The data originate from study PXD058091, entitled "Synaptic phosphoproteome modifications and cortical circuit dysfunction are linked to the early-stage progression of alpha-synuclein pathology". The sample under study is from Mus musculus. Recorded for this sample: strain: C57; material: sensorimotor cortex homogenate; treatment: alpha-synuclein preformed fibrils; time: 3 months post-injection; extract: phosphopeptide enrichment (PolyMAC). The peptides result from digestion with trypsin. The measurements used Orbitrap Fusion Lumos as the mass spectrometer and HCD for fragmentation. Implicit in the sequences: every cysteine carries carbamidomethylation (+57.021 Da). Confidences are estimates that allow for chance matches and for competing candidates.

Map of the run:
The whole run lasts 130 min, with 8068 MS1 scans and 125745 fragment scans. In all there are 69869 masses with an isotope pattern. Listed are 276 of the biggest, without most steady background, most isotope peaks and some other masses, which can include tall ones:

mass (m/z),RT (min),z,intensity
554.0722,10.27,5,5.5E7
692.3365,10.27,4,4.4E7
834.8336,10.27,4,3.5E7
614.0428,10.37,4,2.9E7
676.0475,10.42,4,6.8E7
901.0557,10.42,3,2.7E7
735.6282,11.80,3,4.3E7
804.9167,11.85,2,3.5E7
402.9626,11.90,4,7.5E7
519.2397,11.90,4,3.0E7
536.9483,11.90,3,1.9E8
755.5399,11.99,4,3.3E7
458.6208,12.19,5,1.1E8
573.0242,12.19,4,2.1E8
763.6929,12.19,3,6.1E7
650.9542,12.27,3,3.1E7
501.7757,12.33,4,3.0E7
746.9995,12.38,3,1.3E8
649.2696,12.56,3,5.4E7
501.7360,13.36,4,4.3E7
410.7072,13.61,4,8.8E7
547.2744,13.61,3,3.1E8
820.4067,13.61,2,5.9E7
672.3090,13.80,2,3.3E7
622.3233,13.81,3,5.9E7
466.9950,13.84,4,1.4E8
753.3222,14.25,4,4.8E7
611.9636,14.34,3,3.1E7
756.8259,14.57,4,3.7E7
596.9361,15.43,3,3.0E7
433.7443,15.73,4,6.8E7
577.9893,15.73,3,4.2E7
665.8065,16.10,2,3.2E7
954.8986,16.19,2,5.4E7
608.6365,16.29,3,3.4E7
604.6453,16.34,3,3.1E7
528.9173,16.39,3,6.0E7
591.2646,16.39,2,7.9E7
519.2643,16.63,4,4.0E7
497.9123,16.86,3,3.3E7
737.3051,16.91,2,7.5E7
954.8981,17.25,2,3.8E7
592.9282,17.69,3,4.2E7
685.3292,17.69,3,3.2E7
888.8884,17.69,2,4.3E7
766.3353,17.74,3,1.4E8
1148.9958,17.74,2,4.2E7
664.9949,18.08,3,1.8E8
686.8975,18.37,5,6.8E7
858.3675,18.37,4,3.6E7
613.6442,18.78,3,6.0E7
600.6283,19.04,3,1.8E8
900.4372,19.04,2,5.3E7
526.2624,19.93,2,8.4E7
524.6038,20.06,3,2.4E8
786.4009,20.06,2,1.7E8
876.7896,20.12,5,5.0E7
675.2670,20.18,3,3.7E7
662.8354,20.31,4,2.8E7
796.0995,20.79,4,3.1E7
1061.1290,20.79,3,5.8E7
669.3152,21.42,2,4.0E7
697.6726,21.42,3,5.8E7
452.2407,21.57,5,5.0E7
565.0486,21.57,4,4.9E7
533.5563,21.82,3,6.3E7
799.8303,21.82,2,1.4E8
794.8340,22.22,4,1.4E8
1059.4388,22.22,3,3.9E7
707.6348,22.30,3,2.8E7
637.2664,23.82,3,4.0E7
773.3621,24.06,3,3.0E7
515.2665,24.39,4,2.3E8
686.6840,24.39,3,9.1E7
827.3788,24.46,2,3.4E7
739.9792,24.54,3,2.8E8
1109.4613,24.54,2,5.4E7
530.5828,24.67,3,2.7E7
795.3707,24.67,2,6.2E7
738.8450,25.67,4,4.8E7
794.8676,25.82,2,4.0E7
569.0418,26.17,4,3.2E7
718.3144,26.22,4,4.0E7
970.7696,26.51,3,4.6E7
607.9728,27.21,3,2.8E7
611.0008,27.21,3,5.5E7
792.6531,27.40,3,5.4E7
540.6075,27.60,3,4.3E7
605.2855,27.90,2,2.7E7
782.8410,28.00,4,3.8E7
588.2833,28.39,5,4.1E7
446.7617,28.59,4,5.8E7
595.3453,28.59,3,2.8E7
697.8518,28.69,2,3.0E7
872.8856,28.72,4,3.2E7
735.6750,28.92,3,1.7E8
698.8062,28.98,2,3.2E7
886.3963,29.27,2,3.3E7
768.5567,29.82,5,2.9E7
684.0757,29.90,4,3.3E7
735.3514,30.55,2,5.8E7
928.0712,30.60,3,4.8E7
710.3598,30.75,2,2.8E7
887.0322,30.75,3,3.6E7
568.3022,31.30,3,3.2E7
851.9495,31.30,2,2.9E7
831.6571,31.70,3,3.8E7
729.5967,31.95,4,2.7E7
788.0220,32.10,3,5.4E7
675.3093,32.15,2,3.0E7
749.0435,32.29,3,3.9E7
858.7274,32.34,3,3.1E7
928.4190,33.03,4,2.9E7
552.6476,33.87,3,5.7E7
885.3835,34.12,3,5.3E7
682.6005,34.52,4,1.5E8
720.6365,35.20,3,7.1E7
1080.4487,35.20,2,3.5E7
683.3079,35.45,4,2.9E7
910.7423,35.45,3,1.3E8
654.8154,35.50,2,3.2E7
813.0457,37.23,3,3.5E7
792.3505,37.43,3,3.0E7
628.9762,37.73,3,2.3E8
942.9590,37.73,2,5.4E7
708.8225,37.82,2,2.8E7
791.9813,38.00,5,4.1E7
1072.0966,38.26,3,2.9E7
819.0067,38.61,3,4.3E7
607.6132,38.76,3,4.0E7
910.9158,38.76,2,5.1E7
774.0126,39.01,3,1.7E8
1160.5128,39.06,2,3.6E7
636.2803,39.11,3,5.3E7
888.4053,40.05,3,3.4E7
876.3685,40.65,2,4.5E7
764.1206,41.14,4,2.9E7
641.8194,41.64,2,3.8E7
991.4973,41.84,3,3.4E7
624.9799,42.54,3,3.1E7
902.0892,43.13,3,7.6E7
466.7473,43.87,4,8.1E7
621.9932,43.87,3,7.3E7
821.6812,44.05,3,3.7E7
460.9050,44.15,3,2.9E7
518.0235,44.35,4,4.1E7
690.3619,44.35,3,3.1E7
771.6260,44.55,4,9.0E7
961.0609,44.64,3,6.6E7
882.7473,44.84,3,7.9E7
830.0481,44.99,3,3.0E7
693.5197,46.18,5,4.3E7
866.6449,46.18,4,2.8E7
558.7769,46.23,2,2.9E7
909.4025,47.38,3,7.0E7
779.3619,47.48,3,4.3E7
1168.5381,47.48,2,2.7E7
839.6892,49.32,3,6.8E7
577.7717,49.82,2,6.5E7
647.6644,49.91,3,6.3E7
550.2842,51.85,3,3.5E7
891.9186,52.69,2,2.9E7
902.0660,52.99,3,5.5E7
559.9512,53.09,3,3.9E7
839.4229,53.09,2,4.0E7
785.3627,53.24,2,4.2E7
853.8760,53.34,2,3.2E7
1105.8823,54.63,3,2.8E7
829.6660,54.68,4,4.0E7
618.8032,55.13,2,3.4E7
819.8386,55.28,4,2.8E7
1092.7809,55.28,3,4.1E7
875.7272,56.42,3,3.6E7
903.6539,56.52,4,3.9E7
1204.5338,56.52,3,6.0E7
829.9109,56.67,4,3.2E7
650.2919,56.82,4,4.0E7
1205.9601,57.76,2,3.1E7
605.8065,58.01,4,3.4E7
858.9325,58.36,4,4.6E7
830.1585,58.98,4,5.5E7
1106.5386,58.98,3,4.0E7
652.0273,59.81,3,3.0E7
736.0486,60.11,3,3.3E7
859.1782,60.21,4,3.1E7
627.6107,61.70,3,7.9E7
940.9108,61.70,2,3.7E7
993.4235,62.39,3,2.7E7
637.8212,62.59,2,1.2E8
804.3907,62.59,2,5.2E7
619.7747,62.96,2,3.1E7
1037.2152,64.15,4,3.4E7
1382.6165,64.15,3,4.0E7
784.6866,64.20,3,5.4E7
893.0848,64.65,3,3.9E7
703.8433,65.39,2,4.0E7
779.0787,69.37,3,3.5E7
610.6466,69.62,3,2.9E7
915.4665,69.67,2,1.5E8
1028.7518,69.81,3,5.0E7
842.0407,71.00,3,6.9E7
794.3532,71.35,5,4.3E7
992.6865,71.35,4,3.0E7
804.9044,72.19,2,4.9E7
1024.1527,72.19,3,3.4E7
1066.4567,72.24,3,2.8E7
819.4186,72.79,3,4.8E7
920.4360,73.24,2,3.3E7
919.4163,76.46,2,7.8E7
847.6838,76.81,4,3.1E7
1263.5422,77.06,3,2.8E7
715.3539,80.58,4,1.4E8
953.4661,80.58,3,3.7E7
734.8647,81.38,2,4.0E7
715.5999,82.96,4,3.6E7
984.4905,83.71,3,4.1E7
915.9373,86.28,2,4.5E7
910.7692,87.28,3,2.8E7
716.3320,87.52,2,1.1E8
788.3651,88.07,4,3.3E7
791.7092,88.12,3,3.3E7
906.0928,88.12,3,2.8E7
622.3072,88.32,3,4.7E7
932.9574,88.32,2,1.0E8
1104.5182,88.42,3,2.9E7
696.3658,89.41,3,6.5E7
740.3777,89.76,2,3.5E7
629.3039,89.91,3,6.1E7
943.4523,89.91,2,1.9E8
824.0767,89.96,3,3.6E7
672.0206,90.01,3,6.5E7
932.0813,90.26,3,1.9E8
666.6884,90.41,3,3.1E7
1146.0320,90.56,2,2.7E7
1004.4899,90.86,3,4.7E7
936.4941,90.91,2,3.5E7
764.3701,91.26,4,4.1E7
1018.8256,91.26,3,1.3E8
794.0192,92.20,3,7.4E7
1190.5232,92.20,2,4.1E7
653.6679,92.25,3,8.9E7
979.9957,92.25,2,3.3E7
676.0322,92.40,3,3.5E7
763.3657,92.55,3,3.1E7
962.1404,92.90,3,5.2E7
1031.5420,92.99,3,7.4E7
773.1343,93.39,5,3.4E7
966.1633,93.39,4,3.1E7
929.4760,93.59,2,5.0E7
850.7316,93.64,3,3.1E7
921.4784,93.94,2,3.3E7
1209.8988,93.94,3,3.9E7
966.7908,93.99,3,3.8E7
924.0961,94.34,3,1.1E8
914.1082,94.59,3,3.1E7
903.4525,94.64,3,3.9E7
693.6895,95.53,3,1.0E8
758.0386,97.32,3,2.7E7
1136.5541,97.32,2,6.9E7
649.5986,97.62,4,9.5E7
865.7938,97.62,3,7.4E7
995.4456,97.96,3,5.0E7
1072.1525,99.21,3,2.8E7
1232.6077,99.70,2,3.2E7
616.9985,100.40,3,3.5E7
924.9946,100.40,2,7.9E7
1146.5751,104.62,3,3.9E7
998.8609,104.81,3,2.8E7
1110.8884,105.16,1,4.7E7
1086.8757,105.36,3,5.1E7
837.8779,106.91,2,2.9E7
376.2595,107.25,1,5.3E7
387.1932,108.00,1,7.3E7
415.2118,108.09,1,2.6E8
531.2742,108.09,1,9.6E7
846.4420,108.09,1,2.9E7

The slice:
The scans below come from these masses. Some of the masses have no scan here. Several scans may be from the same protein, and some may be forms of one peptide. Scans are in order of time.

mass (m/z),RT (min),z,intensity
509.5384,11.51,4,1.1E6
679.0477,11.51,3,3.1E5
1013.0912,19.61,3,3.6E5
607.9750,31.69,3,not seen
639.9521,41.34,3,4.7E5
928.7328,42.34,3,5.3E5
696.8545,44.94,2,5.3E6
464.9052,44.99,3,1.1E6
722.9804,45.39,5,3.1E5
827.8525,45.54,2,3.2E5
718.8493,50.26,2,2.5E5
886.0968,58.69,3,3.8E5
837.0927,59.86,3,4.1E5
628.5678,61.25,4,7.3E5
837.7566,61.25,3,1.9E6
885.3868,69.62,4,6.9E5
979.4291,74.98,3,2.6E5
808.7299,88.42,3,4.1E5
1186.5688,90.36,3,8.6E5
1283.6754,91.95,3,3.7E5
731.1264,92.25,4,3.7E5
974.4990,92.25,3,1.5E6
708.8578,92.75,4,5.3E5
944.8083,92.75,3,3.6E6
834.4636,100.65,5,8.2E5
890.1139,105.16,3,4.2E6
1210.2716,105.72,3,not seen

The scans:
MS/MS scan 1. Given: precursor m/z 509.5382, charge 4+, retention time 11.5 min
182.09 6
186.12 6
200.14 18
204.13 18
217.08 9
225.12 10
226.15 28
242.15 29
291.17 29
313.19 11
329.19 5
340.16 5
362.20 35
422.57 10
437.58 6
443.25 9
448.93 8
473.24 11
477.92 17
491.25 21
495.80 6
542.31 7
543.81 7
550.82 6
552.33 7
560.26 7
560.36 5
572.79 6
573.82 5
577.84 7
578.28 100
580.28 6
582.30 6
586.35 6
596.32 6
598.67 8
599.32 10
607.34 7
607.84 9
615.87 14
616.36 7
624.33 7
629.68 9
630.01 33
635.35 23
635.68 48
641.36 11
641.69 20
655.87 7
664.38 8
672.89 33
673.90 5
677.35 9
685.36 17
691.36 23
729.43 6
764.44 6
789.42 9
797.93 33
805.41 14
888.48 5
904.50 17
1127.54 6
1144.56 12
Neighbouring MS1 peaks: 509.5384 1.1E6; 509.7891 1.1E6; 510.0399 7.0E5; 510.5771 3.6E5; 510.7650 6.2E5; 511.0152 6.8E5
What it could be:
1. IQAKPKPKPNQNLSEASGK (high)
From: Synaptopodin (Synpo, Q8CC35)
Ions assigned: 204.13 y(2), 291.17 y(3), 362.20 y(4), 491.25 y(5), 578.28 y(6), 691.36 y(7), 805.41 y(8), 1144.56 y(11), 685.36 y(13)++, 797.93 y(15)++, 598.67 y(17)+++, 641.36 y(18)+++, 242.15 b(2), 313.19 b(3), 615.87 b(11)++, 672.89 b(12)++, 448.93 b(12)+++, 729.43 b(13)++, 186.12 y(2)-H2O, 473.24 y(5)-H2O, 560.26 y(6)-H2O, 1127.54 y(11)-NH3, 789.42 y(15)-NH3++, 225.12 b(2)-NH3, 664.38 b(12)-NH3++, 764.44 b(14)-NH3++, 200.14 AK internal, 217.08 SE internal, 226.15 KP internal, 340.16 PNQ internal

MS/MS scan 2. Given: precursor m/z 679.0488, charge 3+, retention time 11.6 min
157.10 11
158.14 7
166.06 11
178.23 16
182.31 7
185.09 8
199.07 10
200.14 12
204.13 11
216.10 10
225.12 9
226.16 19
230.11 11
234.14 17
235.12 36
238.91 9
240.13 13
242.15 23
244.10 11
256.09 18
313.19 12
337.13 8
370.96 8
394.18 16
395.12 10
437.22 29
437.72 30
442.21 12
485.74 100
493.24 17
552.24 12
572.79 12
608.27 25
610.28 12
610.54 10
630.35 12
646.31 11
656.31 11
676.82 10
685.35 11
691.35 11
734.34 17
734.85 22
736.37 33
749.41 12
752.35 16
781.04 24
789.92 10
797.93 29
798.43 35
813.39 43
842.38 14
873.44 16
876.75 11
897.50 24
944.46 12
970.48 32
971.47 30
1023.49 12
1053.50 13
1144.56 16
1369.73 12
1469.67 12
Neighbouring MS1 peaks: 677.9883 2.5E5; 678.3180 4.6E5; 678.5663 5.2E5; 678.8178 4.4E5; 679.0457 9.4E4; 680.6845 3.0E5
Same neutral mass as scan 1, in a different charge state and at about the same time. Shared peaks include that scan's b(2), b(3), y(2), y(7), y(11), y(13)++ and y(15)++.
What it could be:
1. IQAKPKPKPNQNLSEASGK (fairly high)
From: Synaptopodin (Synpo, Q8CC35)
Ions assigned: 204.13 y(2), 691.35 y(7), 1144.56 y(11), 572.79 y(11)++, 1369.73 y(13), 685.35 y(13)++, 749.41 y(14)++, 797.93 y(15)++, 897.50 y(17)++, 242.15 b(2), 313.19 b(3), 225.12 b(2)-NH3, 798.43 y(15)++ isotope
Looks chimeric with: GSEPSTEHSQKEVTQDPHKDVCSK [z=4] - 234.14 y(2), 394.18 y(3), 493.24 y(4), 608.27 y(5), 736.37 y(6), 970.48 y(8)

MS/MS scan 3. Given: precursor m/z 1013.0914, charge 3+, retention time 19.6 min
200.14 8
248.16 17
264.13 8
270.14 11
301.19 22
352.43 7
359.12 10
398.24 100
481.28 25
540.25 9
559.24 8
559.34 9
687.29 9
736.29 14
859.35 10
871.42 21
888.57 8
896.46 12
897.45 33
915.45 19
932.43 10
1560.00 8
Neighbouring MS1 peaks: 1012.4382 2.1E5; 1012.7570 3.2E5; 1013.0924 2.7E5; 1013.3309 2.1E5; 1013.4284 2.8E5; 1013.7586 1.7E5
What it could be:
1. GADDAKEGDGASHTSQGCVESAEPTT(+79.97)PPGK via the M+1 peak (low)
From: A-kinase anchor protein 6 (Akap6, Q2VEB4), if the peptide is right
Ions assigned: 301.19 y(3), 398.24 y(4), 359.12 b(4), 687.29 b(7), 859.35 b(9), 481.28 y(5)-H3PO4, 200.14 AK internal

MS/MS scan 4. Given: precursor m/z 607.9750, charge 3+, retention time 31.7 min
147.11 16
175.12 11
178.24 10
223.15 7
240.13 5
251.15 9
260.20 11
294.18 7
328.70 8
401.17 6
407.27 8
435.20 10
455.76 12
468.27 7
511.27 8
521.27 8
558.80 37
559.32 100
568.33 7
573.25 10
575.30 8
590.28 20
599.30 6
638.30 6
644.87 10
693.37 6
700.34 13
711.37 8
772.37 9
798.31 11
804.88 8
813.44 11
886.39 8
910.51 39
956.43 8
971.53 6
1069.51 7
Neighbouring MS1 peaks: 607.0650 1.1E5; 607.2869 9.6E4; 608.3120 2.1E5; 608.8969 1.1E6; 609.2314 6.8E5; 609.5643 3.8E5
What it could be:
1. HLDS(+79.97)PPAIPPRQPTSK via the M+1 peak (fairly high)
From: Son of sevenless homolog 1 (Sos1, Q62245)
Ions assigned: 147.11 y(1), 813.44 y(7), 910.51 y(8), 455.76 y(8)++, 644.87 y(12)++, 251.15 b(2), 798.31 b(7), 435.20 b(4)-H3PO4, 700.34 b(7)-H3PO4, 223.15 a(2)

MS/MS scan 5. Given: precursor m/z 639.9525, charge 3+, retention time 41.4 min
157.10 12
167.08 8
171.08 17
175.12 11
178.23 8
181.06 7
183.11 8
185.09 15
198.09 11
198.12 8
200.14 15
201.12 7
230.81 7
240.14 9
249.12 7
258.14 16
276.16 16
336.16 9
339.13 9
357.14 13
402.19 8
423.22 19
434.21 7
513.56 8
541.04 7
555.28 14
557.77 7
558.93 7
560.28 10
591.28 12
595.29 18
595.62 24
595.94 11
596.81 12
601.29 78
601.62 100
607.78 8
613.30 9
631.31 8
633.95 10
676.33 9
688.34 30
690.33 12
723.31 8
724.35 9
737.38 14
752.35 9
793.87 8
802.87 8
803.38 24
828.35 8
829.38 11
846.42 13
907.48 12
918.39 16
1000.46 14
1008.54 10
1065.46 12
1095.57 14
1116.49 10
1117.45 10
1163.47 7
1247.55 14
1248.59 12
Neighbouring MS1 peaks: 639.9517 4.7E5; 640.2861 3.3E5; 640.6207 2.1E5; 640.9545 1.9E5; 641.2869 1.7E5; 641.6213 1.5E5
What it could be:
1. QSGTAKIS(+79.97)FDDQHFEK (medium)
2. QS(+79.97)GTAKISFDDQHFEK (very low)
3. QSGT(+79.97)AKISFDDQHFEK (very low)
Localization is not certain.
From: Kinesin-like protein KIF1A (Kif1a, P33173)
Ions assigned for the leading candidate: 276.16 y(2), 423.22 y(3), 560.28 y(4), 688.34 y(5), 803.38 y(6), 402.19 y(6)++, 918.39 y(7), 1065.46 y(8), 1000.46 b(9), 258.14 y(2)-H2O, 336.16 y(5)-NH3++, 1247.55 y(10)-H3PO4, 846.42 y(15)-H3PO4++, 198.09 b(2)-H2O, 357.14 b(4)-NH3, 555.28 b(6)-H2O, 633.95 parent-H2O+++
Looks chimeric with: SPSTGLYANLEK [z=2] - 185.09 b(2), 737.38 y(6), 907.48 y(8), 1008.54 y(9), 1095.57 y(10)

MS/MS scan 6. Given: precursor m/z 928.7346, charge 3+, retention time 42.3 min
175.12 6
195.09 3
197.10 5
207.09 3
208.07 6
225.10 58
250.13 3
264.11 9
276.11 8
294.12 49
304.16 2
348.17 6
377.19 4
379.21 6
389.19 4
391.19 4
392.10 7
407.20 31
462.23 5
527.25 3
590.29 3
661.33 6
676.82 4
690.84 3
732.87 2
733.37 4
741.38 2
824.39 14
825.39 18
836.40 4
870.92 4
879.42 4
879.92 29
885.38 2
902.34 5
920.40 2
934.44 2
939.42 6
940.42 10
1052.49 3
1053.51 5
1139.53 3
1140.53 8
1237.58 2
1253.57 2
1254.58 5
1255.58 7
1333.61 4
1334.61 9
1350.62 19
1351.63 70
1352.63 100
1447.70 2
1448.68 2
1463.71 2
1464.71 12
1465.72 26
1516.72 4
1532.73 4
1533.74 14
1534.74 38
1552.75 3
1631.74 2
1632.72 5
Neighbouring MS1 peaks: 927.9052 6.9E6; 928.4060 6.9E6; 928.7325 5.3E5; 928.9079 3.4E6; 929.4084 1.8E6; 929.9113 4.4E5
What it could be:
1. TIGSTYMAATGLNATSGQDT(+79.97)QQDSER via the M+1 peak (low)
2. TIGSTYMAATGLNATS(+79.97)GQDTQQDSER via the M+1 peak (very low)
Localization is not certain.
From: Adenylate cyclase type 4 (Adcy4, Q91WF3), if the peptide is right
Ions assigned for the leading candidate: 175.12 y(1), 304.16 y(2), 391.19 y(3), 1631.74 y(15)-H3PO4

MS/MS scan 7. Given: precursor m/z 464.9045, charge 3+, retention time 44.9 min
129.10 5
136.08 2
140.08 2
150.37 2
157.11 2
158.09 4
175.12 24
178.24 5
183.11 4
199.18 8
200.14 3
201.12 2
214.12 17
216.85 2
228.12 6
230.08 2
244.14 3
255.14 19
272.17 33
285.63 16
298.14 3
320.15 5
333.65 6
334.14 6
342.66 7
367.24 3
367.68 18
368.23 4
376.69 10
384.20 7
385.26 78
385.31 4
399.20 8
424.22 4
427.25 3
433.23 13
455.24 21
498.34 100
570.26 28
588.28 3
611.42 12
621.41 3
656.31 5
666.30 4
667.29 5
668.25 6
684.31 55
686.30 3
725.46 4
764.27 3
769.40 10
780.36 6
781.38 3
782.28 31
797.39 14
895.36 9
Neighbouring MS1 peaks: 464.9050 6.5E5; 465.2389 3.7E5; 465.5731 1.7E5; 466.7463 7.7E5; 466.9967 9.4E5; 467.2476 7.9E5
What it could be:
1. RSAS(+79.97)ADNLILPR (fairly high)
2. RS(+79.97)ASADNLILPR (very low)
Localization is not certain.
From: Cyclin-Y (Ccny, Q8BGU5)
Ions assigned for the leading candidate: 175.12 y(1), 272.17 y(2), 385.26 y(3), 498.34 y(4), 611.42 y(5), 725.46 y(6), 244.14 b(2), 158.09 b(3)++, 668.25 b(6), 782.28 b(7), 895.36 b(8), 157.11 y(1)-H2O, 255.14 y(2)-NH3, 367.24 y(3)-H2O, 368.23 y(3)-NH3, 384.20 b(4)-H3PO4, 455.24 b(5)-H3PO4, 228.12 b(5)-H3PO4++, 570.26 b(6)-H3PO4, 285.63 b(6)-H3PO4++, 684.31 b(7)-H3PO4, 764.27 b(7)-H2O, 342.66 b(7)-H3PO4++, 797.39 b(8)-H3PO4, 399.20 b(8)-H3PO4++, 230.08 DN internal

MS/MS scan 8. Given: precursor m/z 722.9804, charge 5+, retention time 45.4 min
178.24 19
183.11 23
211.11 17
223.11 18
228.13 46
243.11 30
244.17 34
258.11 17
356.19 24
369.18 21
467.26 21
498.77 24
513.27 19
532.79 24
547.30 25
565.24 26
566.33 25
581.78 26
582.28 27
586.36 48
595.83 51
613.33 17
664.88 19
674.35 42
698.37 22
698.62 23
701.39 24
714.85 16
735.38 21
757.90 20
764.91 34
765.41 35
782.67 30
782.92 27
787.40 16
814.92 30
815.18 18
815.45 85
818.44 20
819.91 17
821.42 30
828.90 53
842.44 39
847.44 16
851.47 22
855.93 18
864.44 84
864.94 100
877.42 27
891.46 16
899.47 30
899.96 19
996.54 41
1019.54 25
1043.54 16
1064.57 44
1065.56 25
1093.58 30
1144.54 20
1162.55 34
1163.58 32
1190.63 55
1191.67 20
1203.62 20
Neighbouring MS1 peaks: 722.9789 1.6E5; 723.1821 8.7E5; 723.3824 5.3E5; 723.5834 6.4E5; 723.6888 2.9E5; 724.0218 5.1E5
What it could be:
1. LNQEALQTGRPLSPIGHAPGPSVKPTSPSKPGS(+79.97)PK (fairly high)
From: Synaptopodin (Synpo, Q8CC35)
Ions assigned: 244.17 y(2), 565.24 y(5), 877.42 y(8), 1162.55 y(11), 581.78 y(11)++, 787.40 y(15)++, 864.44 y(17)++, 899.96 y(18)++, 228.13 b(2), 356.19 b(3), 1019.54 b(20)++, 467.26 y(5)-H3PO4, 1064.57 y(11)-H3PO4, 1144.54 y(11)-H2O, 532.79 y(11)-H3PO4++, 815.45 y(17)-H3PO4++, 855.93 y(17)-NH3++, 211.11 b(2)-NH3, 1093.58 b(10)-H2O, 1190.63 b(11)-H2O, 243.11 NQ internal, 258.11 QE internal, 566.33 PGPSVK internal, 582.28 y(11)++ isotope, 864.94 y(17)++ isotope

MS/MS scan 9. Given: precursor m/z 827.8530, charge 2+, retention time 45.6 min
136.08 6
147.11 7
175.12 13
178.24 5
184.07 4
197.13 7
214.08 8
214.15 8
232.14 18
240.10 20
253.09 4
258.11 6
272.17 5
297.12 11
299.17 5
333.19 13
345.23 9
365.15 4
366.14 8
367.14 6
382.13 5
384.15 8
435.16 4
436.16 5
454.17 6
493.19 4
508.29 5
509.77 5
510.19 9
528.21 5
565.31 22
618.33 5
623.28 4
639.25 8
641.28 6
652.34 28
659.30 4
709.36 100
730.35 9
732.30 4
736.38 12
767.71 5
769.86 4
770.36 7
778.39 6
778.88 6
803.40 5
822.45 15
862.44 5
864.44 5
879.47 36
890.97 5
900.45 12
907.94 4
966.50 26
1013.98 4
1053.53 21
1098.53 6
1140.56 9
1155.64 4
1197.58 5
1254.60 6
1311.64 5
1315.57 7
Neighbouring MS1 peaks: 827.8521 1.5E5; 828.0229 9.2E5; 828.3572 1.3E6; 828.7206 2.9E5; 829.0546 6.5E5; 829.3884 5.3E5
What it could be:
1. QLGCES(+79.97)PGQGEVWK (fairly high)
From: Alsin (Als2, Q920R0)
Ions assigned: 147.11 y(1), 333.19 y(2), 618.33 y(5), 803.40 y(7), 900.45 y(8), 299.17 b(3), 1098.53 y(10)-H3PO4, 1315.57 y(12)-H3PO4, 214.15 a(2)

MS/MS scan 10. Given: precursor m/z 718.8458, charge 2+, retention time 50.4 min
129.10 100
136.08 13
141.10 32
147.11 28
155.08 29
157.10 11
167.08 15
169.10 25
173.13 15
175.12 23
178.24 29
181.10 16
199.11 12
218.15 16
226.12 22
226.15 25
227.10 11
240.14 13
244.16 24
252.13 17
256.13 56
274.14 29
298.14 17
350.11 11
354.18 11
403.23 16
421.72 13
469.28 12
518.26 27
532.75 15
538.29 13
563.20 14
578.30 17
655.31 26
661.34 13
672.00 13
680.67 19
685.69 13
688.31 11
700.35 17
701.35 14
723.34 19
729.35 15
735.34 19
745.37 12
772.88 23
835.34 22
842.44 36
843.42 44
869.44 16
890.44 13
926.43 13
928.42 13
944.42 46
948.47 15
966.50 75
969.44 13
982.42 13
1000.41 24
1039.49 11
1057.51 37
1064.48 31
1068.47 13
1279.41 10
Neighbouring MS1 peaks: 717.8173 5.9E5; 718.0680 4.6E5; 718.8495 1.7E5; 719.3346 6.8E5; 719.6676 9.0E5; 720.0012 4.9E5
What it could be:
1. SSVVPTMVS(+79.97)PGAPK (high)
From: A-kinase anchor protein 6 (Akap6, Q2VEB4)
Ions assigned: 147.11 y(1), 244.16 y(2), 469.28 y(5), 735.34 y(7), 1064.48 y(10), 532.75 y(10)++, 274.14 b(3), 129.10 y(1)-H2O, 226.15 y(2)-H2O, 538.29 y(6)-H3PO4, 869.44 y(9)-H3PO4, 966.50 y(10)-H3PO4, 256.13 b(3)-H2O, 226.12 PGA internal

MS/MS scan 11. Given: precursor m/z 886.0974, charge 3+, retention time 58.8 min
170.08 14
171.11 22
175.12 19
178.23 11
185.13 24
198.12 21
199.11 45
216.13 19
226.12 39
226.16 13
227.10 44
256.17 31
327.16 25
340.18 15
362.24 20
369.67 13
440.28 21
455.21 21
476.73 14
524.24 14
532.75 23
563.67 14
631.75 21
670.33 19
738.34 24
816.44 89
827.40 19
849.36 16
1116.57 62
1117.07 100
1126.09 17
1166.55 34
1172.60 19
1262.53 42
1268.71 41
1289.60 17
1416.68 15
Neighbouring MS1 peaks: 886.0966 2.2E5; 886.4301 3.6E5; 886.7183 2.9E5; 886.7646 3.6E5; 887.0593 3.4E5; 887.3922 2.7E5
What it could be:
1. TPQPCSRPAS(+79.97)PEPELLPELDSKK (medium)
2. TPQPCS(+79.97)RPASPEPELLPELDSKK (very low)
Localization is not certain.
From: Kinesin-like protein KIF1A (Kif1a, P33173)
Ions assigned for the leading candidate: 362.24 y(3), 816.44 y(7), 1268.71 y(11), 199.11 b(2), 327.16 b(3), 1116.57 y(20)-H3PO4++, 532.75 b(10)-H3PO4++, 171.11 a(2), 340.18 PEL internal, 455.21 PELD internal, 1117.07 y(20)-H3PO4++ isotope

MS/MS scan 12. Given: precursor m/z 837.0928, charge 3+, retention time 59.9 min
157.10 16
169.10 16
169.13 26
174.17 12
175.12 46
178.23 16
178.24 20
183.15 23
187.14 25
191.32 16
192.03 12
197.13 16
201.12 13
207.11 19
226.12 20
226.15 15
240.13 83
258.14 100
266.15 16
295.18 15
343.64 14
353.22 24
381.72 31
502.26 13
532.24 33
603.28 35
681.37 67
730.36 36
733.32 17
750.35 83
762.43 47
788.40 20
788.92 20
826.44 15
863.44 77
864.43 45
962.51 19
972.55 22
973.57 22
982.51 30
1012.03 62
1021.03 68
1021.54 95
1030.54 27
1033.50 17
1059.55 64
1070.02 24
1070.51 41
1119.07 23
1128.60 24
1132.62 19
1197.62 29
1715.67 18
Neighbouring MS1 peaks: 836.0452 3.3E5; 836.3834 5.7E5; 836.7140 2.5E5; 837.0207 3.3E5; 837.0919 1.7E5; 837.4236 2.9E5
What it could be:
1. GVTIPYRPKPSSS(+79.97)PVIFAGGQDR (medium)
2. GVTIPYRPKPSS(+79.97)SPVIFAGGQDR (very low)
3. GVTIPYRPKPS(+79.97)SSPVIFAGGQDR (very low)
Localization is not certain.
From: Poly(rC)-binding protein 2 (Pcbp2, Q61990)
Ions assigned for the leading candidate: 175.12 y(1), 532.24 y(5), 603.28 y(6), 750.35 y(7), 863.44 y(8), 962.51 y(9), 1059.55 y(10), 1070.02 y(19)++, 157.10 b(2), 258.14 b(3), 733.32 y(7)-NH3, 1021.03 y(19)-H3PO4++, 240.13 b(3)-H2O, 353.22 b(4)-H2O, 1119.07 b(22)-H3PO4++, 169.13 PV-CO internal, 197.13 PV internal, 201.12 VT internal, 226.15 PK internal, 1021.54 y(19)-H3PO4++ isotope, 1070.51 y(19)++ isotope

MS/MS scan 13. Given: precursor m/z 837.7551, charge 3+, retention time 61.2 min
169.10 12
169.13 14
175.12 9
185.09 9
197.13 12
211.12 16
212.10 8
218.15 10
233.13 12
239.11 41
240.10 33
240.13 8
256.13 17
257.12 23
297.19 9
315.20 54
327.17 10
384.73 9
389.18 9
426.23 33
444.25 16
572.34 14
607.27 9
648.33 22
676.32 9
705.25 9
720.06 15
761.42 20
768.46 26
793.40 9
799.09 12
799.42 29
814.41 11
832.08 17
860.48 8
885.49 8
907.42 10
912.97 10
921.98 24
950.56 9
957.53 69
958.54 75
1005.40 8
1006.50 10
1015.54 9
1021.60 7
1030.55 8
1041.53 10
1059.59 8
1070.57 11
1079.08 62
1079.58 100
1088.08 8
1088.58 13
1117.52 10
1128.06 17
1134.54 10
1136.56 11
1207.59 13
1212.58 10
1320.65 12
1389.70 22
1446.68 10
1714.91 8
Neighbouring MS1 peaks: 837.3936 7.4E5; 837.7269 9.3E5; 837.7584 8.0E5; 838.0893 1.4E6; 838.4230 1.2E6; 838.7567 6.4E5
What it could be:
1. QQPYQMRPSLYALS(+79.97)PVKEPAK (fairly high)
From: Synaptopodin (Synpo, Q8CC35)
Ions assigned: 218.15 y(2), 315.20 y(3), 444.25 y(4), 572.34 y(5), 768.46 y(7), 384.73 y(7)++, 1128.06 y(19)++, 257.12 b(2), 297.19 y(3)-H2O, 426.23 y(4)-H2O, 950.56 y(9)-H3PO4, 1021.60 y(10)-H3PO4, 1079.08 y(19)-H3PO4++, 239.11 b(2)-H2O, 240.10 b(2)-NH3, 1212.58 b(10)-NH3, 1446.68 b(12)-NH3, 832.08 parent-NH3+++, 389.18 QPY internal, 676.32 PYQMR internal, 1079.58 y(19)-H3PO4++ isotope

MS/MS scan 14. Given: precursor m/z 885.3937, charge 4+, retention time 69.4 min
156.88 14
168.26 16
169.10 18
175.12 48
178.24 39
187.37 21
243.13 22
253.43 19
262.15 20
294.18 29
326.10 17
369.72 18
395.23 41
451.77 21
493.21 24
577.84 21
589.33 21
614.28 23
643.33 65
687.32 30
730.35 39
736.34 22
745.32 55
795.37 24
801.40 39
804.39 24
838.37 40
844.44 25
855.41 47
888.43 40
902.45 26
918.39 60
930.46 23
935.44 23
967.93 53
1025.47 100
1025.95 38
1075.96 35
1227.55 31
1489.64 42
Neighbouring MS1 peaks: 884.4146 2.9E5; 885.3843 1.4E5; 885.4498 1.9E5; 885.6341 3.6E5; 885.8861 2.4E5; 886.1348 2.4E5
What it could be:
1. T(+79.97)PLTPPPASGTSSNTDVCSVFDSDHSASPFHSR (medium)
2. TPLT(+79.97)PPPASGTSSNTDVCSVFDSDHSASPFHSR (very low)
Localization is not certain.
From: Son of sevenless homolog 1 (Sos1, Q62245)
Ions assigned for the leading candidate: 175.12 y(1), 262.15 y(2), 643.33 y(5), 730.35 y(6), 801.40 y(7), 888.43 y(8), 1025.47 y(9), 1227.55 y(11), 614.28 y(11)++, 745.32 y(13)++, 838.37 y(15)++, 918.39 y(16)++, 967.93 y(17)++, 1075.96 y(19)++, 493.21 b(4), 687.32 b(6), 855.41 b(8), 1489.64 b(15), 294.18 b(3)-H3PO4, 395.23 b(4)-H3PO4, 589.33 b(6)-H3PO4, 169.10 PA internal

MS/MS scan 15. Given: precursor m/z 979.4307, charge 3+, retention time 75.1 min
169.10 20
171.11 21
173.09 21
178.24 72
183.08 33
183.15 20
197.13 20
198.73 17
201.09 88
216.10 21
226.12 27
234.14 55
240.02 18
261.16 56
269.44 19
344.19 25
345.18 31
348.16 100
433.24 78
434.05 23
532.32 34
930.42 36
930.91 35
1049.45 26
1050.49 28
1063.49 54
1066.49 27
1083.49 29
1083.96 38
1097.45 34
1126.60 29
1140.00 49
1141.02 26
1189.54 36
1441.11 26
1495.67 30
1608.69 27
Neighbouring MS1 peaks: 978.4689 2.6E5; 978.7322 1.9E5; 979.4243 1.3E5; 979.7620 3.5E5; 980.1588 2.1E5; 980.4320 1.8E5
What it could be:
1. EAFLVLS(+79.97)DEEDLSCGKDESEAVAQSK (fairly high)
2. EAFLVLSDEEDLS(+79.97)CGKDESEAVAQSK (very low)
Localization is not certain.
From: Activating transcription factor 7-interacting protein 1 (Atf7ip, Q7TT18)
Ions assigned for the leading candidate: 234.14 y(2), 433.24 y(4), 1063.49 y(10), 1495.67 y(14), 201.09 b(2), 348.16 b(3), 344.19 y(3)-H2O, 345.18 y(3)-NH3, 1140.00 y(21)-H3PO4++, 1189.54 y(22)-H3PO4++, 183.08 b(2)-H2O, 173.09 a(2), 171.11 AV internal, 261.16 FL internal

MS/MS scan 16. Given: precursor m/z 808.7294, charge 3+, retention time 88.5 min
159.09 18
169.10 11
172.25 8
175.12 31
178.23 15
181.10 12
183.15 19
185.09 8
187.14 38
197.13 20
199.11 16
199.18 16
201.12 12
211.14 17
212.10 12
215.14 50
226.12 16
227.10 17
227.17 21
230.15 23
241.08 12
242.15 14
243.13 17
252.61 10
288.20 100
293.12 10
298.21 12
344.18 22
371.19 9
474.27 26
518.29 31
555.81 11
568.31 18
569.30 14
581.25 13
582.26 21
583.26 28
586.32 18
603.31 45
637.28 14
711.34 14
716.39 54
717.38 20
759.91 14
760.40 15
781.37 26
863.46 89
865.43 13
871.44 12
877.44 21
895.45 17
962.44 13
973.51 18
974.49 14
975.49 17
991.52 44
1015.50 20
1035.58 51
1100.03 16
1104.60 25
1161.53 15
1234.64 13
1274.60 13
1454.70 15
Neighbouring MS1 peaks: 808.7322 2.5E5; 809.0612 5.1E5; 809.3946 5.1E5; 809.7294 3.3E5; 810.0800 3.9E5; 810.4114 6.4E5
What it could be:
1. ELTKNPET(+79.97)PTELQFIEADLR (fairly high)
2. ELTKNPETPT(+79.97)ELQFIEADLR (very low)
Localization is not certain.
From: Nesprin-1 (Syne1, A0A1L1STC6)
Ions assigned for the leading candidate: 175.12 y(1), 288.20 y(2), 474.27 y(4), 603.31 y(5), 716.39 y(6), 863.46 y(7), 991.52 y(8), 1104.60 y(9), 243.13 b(2), 344.18 b(3), 586.32 b(5), 973.51 y(8)-H2O, 974.49 y(8)-NH3, 568.31 b(5)-H2O, 569.30 b(5)-NH3, 895.45 b(8)-H3PO4, 215.14 a(2), 181.10 PT-H2O internal, 199.11 PT internal, 212.10 NP internal, 227.10 PE internal, 230.15 TK internal, 242.15 LQ internal, 371.19 ELQ internal

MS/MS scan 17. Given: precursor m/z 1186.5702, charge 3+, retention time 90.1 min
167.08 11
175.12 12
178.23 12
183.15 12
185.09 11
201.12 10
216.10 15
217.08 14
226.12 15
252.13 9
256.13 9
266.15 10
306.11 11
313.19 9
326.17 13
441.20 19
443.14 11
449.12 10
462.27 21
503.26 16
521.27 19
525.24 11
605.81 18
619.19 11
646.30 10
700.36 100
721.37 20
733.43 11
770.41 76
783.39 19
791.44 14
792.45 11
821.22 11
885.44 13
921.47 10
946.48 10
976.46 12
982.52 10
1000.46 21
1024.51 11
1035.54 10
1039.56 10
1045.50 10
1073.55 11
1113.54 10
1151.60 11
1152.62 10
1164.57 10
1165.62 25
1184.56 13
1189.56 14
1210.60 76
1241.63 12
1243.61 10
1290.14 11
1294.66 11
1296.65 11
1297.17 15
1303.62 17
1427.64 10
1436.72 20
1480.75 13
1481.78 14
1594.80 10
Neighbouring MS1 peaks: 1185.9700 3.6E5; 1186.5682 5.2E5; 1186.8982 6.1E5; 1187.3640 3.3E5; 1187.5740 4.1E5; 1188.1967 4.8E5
What it could be:
1. GAMPPAPVPPGTPAPPGPATMMPDGTLGLT(+79.97)PPTTER (fairly high)
From: Non-POU domain-containing octamer-binding protein (Nono, Q99K48)
Ions assigned: 175.12 y(1), 700.36 y(6), 441.20 y(7)++, 1164.57 y(10), 525.24 b(6), 721.37 b(8), 1073.55 b(12), 1241.63 b(14), 1436.72 y(14)-H3PO4, 226.12 GPA internal, 252.13 PPG internal, 256.13 PGT internal, 266.15 PPA internal, 462.27 PPAPV internal, 521.27 PPGTPA internal

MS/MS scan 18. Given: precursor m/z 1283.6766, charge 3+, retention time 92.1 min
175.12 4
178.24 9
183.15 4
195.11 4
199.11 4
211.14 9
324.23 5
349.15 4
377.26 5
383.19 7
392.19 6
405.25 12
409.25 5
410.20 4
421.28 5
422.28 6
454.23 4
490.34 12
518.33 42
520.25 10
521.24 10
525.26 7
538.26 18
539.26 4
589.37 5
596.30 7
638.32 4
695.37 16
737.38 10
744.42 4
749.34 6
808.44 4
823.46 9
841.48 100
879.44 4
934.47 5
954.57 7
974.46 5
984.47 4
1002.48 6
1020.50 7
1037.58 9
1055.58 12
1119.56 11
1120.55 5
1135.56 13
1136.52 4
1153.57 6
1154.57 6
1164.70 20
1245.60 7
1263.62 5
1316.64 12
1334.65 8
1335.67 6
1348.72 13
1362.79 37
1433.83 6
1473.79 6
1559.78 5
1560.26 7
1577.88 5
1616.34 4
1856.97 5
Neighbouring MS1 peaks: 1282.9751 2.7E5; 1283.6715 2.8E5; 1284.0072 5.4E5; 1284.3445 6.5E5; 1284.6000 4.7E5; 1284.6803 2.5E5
What it could be:
1. ASPAT(+79.97)QPPPLLPPSTPGPDATVVGSAPTPLLPPSATAAVK (low)
2. AS(+79.97)PATQPPPLLPPSTPGPDATVVGSAPTPLLPPSATAAVK (very low)
Localization is not certain.
From: KH domain-containing, RNA-binding, signal transduction-associated protein 1 (Khdrbs1, Q60749)
Ions assigned for the leading candidate: 744.42 y(8), 841.48 y(9), 1164.70 y(12), 1362.79 y(14), 1433.83 y(15), 1577.88 y(17), 1348.72 y(29)++, 1153.57 b(11), 823.46 y(9)-H2O, 410.20 b(5)-H3PO4, 538.26 b(6)-H3PO4, 1055.58 b(11)-H3PO4, 1135.56 b(11)-H2O, 183.15 PL-CO internal, 195.11 PP internal, 199.11 TP internal, 211.14 PL internal, 324.23 PLL internal, 383.19 PPST internal, 405.25 PPPL internal, 421.28 PPLL internal, 454.23 PPSAT internal, 518.33 PPPLL internal, 525.26 PPSATA internal, 1154.57 b(11) isotope

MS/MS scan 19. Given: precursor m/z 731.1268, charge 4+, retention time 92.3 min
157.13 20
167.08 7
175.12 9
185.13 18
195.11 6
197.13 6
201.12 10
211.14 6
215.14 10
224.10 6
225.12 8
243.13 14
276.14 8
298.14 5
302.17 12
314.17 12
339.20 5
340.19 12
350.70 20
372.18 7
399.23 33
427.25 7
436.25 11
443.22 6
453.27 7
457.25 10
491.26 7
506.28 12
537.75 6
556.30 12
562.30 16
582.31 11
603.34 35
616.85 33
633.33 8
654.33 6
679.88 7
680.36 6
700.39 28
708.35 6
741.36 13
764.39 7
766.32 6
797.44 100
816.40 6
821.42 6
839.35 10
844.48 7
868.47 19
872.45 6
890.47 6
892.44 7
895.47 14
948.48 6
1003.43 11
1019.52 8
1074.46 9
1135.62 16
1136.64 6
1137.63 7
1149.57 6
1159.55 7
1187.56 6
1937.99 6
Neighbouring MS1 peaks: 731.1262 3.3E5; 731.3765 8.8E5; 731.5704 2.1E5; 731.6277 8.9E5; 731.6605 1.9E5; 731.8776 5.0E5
What it could be:
1. ALELEPLELEGSLAGS(+79.97)PPGLAPPPPPHR (fairly high)
From: Proline-rich protein 7 (Prr7, Q3V0I2)
Ions assigned: 175.12 y(1), 506.28 y(4), 603.34 y(5), 302.17 y(5)++, 700.39 y(6), 350.70 y(6)++, 797.44 y(7), 399.23 y(7)++, 868.47 y(8), 1135.62 y(11), 616.85 y(12)++, 764.39 y(15)++, 185.13 b(2), 314.17 b(3), 427.25 b(4), 556.30 b(5), 895.47 b(8), 679.88 y(14)-H3PO4++, 157.13 a(2), 195.11 PP internal, 201.12 SL internal, 211.14 PL internal, 215.14 LE-CO internal, 225.12 LE-H2O internal, 243.13 LE internal, 339.20 PGLA internal, 340.19 LEP internal, 372.18 ELE internal, 436.25 PPGLA internal, 453.27 LEPL internal, 582.31 PLELE internal

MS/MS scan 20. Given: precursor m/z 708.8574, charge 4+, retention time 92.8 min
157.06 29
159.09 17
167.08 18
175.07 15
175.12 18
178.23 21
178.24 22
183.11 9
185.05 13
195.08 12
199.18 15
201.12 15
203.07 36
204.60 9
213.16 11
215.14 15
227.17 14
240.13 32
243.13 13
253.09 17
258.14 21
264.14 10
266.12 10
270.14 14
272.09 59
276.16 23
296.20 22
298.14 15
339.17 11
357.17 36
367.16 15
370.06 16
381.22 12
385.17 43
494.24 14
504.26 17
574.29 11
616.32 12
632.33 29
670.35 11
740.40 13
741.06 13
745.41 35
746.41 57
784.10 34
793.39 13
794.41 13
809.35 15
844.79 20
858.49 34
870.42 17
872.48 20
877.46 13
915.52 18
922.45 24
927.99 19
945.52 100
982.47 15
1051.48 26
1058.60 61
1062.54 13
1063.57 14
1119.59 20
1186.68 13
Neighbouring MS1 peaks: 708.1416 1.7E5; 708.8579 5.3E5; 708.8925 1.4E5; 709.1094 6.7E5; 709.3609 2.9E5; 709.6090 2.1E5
What it could be:
1. SDS(+79.97)LILDHQWELEKLSLLQEVEK (fairly high)
2. S(+79.97)DSLILDHQWELEKLSLLQEVEK (very low)
Localization is not certain.
From: Kinesin-like protein KIF1A (Kif1a, P33173)
Ions assigned for the leading candidate: 276.16 y(2), 504.26 y(4), 632.33 y(5), 745.41 y(6), 858.49 y(7), 945.52 y(8), 1058.60 y(9), 1186.68 y(10), 872.48 y(14)++, 670.35 y(16)+++, 1062.54 y(17)++, 746.41 y(18)+++, 784.10 y(19)+++, 877.46 y(21)+++, 203.07 b(2), 370.06 b(3), 258.14 y(2)-H2O, 927.99 y(15)-NH3++, 185.05 b(2)-H2O, 272.09 b(3)-H3PO4, 385.17 b(4)-H3PO4, 175.07 a(2), 183.11 LS-H2O internal, 199.18 LI-CO internal, 201.12 LS internal, 215.14 EL-CO internal, 227.17 LI internal, 243.13 EL internal, 253.09 DH internal, 266.12 HQ internal, 339.17 QEV-H2O internal, 357.17 QEV internal, 494.24 LDHQ internal, 159.09 Imm-W

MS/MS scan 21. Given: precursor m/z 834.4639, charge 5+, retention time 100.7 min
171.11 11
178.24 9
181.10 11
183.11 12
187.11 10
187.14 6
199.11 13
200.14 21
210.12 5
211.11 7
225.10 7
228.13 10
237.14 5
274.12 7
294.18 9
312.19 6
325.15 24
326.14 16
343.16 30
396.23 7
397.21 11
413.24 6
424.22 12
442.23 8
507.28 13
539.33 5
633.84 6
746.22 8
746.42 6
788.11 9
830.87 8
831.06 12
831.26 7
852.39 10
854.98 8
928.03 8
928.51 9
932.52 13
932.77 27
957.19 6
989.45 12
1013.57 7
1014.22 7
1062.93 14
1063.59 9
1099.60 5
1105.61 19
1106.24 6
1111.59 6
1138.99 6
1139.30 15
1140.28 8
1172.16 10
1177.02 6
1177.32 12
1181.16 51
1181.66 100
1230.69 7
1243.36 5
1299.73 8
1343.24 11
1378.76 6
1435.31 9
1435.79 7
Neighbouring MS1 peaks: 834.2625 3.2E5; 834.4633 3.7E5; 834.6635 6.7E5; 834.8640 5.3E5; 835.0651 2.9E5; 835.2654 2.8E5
What it could be:
1. QVDVPTLTGAFGILASHVPTLQVLRPGLVVVHTEDGTTTK via the M+1 peak (low)
2. QVDVPTLTGAFGILASHVPTLQ(+0.98)VLRPGLVVVHTEDGTTTK (very low)
The 1 Da shift has two readings: isotope or deamidation.
From: ATP synthase F(1) complex subunit delta, mitochondrial (Atp5f1d, Q9D3D9), if the peptide is right
Ions assigned for the leading candidate: 507.28 y(5), 852.39 y(8), 989.45 y(9), 1181.16 y(22)++, 1230.69 y(23)++, 1013.57 y(29)+++, 228.13 b(2), 343.16 b(3), 442.23 b(4), 1172.16 y(22)-H2O++, 210.12 b(2)-H2O, 211.11 b(2)-NH3, 325.15 b(3)-H2O, 326.14 b(3)-NH3, 424.22 b(4)-H2O, 1111.59 b(11)-H2O, 200.14 a(2), 294.18 PTL-H2O internal, 312.19 PTL internal, 413.24 PTLT internal, 1181.66 y(22)++ isotope

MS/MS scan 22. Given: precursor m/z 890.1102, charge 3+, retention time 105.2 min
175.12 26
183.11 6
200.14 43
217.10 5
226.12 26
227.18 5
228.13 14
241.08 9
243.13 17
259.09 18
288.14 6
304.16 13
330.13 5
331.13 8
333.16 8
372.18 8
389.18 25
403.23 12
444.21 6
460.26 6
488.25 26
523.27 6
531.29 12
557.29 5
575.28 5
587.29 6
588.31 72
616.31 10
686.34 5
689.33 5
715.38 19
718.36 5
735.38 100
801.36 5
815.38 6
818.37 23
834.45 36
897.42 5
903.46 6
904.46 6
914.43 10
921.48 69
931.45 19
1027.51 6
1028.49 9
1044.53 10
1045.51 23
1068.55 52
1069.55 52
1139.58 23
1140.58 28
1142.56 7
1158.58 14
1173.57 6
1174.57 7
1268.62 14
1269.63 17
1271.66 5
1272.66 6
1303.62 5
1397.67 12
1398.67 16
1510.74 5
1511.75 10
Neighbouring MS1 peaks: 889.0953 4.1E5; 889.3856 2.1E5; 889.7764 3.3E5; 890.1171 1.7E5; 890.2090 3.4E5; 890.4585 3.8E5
What it could be:
1. NLPQYVSNELLEEAFSVFGQVER (high)
From: Non-POU domain-containing octamer-binding protein (Nono, Q99K48)
Ions assigned: 175.12 y(1), 304.16 y(2), 403.23 y(3), 531.29 y(4), 588.31 y(5), 735.38 y(6), 834.45 y(7), 921.48 y(8), 1068.55 y(9), 1139.58 y(10), 1268.62 y(11), 1397.67 y(12), 228.13 b(2), 616.31 b(5), 715.38 b(6), 1158.58 b(10), 1271.66 b(11), 904.46 y(8)-NH3, 1511.75 b(13)-H2O, 200.14 a(2), 226.12 PQ internal, 227.18 LL internal, 241.08 EE-H2O internal, 243.13 EL internal, 259.09 EE internal, 330.13 EEA internal, 331.13 SNE internal, 333.16 FGQ internal, 372.18 LEE internal, 389.18 PQY internal, 444.21 SNEL internal, 488.25 PQYV internal, 575.28 PQYVS internal, 1069.55 y(9) isotope, 1140.58 y(10) isotope, 1269.63 y(11) isotope, 1272.66 b(11) isotope, 1398.67 y(12) isotope

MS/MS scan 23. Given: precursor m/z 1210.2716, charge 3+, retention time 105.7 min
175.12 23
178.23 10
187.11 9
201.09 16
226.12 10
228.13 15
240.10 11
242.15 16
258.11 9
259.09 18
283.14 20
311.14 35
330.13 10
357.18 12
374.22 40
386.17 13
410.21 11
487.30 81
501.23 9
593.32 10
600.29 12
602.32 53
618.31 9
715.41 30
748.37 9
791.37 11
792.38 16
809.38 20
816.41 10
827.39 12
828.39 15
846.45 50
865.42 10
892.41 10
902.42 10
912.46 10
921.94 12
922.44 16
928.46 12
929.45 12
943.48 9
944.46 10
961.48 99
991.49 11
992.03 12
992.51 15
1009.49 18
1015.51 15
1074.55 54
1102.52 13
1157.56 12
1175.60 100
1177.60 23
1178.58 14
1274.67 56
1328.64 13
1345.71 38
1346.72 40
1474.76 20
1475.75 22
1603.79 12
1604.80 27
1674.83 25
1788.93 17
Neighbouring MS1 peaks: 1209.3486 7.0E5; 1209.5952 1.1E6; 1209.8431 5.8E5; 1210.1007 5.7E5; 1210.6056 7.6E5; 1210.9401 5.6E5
What it could be:
1. YFVSSGSVTVNADSSVQLLAEEAVTLDMLDLGAAR (high)
From: ATP synthase F(1) complex subunit delta, mitochondrial (Atp5f1d, Q9D3D9)
Ions assigned: 175.12 y(1), 374.22 y(4), 487.30 y(5), 602.32 y(6), 715.41 y(7), 846.45 y(8), 961.48 y(9), 1074.55 y(10), 1175.60 y(11), 1274.67 y(12), 1345.71 y(13), 1474.76 y(14), 1603.79 y(15), 1674.83 y(16), 311.14 b(2), 410.21 b(3), 827.39 b(8), 944.46 y(9)-NH3, 809.38 b(8)-H2O, 1009.49 b(10)-H2O, 283.14 a(2), 187.11 VS internal, 201.09 AE internal, 228.13 VQ internal, 242.15 QL internal, 259.09 EE internal, 330.13 AEE internal, 1346.72 y(13) isotope, 1475.75 y(14) isotope

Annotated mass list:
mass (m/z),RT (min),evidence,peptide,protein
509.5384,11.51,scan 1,IQAKPKPKPNQNLSEASGK,Synpo
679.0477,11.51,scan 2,IQAKPKPKPNQNLSEASGK,Synpo
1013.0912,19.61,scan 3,GADDAKEGDGASHTSQGCVESAEPTT(+79.97)PPGK via the M+1 peak (only a guess),"Akap6, if the peptide is right"
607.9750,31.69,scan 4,HLDS(+79.97)PPAIPPRQPTSK via the M+1 peak,Sos1
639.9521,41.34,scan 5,QSGTAKIS(+79.97)FDDQHFEK (site uncertain),Kif1a
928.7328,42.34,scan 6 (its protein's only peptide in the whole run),TIGSTYMAATGLNATSGQDT(+79.97)QQDSER via the M+1 peak (only a guess),"Adcy4, if the peptide is right (rests on one peptide)"
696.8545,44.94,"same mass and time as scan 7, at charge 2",RSAS(+79.97)ADNLILPR (site uncertain),Ccny
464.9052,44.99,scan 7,RSAS(+79.97)ADNLILPR (site uncertain),Ccny
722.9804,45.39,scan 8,LNQEALQTGRPLSPIGHAPGPSVKPTSPSKPGS(+79.97)PK,Synpo
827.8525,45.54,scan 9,QLGCES(+79.97)PGQGEVWK,Als2
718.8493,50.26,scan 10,SSVVPTMVS(+79.97)PGAPK,Akap6
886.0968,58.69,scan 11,TPQPCSRPAS(+79.97)PEPELLPELDSKK (site uncertain),Kif1a
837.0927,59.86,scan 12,GVTIPYRPKPSSS(+79.97)PVIFAGGQDR (site uncertain),Pcbp2
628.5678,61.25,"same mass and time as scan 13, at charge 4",QQPYQMRPSLYALS(+79.97)PVKEPAK,Synpo
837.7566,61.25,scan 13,QQPYQMRPSLYALS(+79.97)PVKEPAK,Synpo
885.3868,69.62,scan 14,T(+79.97)PLTPPPASGTSSNTDVCSVFDSDHSASPFHSR (site uncertain),Sos1
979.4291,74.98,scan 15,EAFLVLS(+79.97)DEEDLSCGKDESEAVAQSK (site uncertain),Atf7ip
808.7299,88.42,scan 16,ELTKNPET(+79.97)PTELQFIEADLR (site uncertain),Syne1
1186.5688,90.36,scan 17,GAMPPAPVPPGTPAPPGPATMMPDGTLGLT(+79.97)PPTTER,Nono
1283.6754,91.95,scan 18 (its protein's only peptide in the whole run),ASPAT(+79.97)QPPPLLPPSTPGPDATVVGSAPTPLLPPSATAAVK (site uncertain),Khdrbs1 (rests on one peptide)
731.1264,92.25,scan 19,ALELEPLELEGSLAGS(+79.97)PPGLAPPPPPHR,Prr7
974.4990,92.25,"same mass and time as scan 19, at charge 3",ALELEPLELEGSLAGS(+79.97)PPGLAPPPPPHR,Prr7
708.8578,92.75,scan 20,SDS(+79.97)LILDHQWELEKLSLLQEVEK (site uncertain),Kif1a
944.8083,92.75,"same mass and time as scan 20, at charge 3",SDS(+79.97)LILDHQWELEKLSLLQEVEK (site uncertain),Kif1a
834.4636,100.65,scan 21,QVDVPTLTGAFGILASHVPTLQVLRPGLVVVHTEDGTTTK via the M+1 peak (only a guess),"Atp5f1d, if the peptide is right"
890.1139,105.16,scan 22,NLPQYVSNELLEEAFSVFGQVER,Nono
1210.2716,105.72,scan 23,YFVSSGSVTVNADSSVQLLAEEAVTLDMLDLGAAR,Atp5f1d

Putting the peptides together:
- Scans 1, 2, 8 and 13: 3 peptides of Synaptopodin (Synpo, Q8CC35). These scans cover residues 190-224, 692-710 and 792-812 of its 929 residues.
- Scans 4 and 14: 2 peptides of Son of sevenless homolog 1 (Sos1, Q62245). These scans cover residues 1085-1117 and 1161-1176 of its 1319 residues.
- Scans 5, 11 and 20: 3 peptides of Kinesin-like protein KIF1A (Kif1a, P33173). These scans cover residues 905-920, 1373-1395 and 1528-1550 of its 1695 residues.
- Scans 17 and 22: 2 peptides of Non-POU domain-containing octamer-binding protein (Nono, Q99K48). These scans cover residues 156-178 and 401-436 of its 473 residues.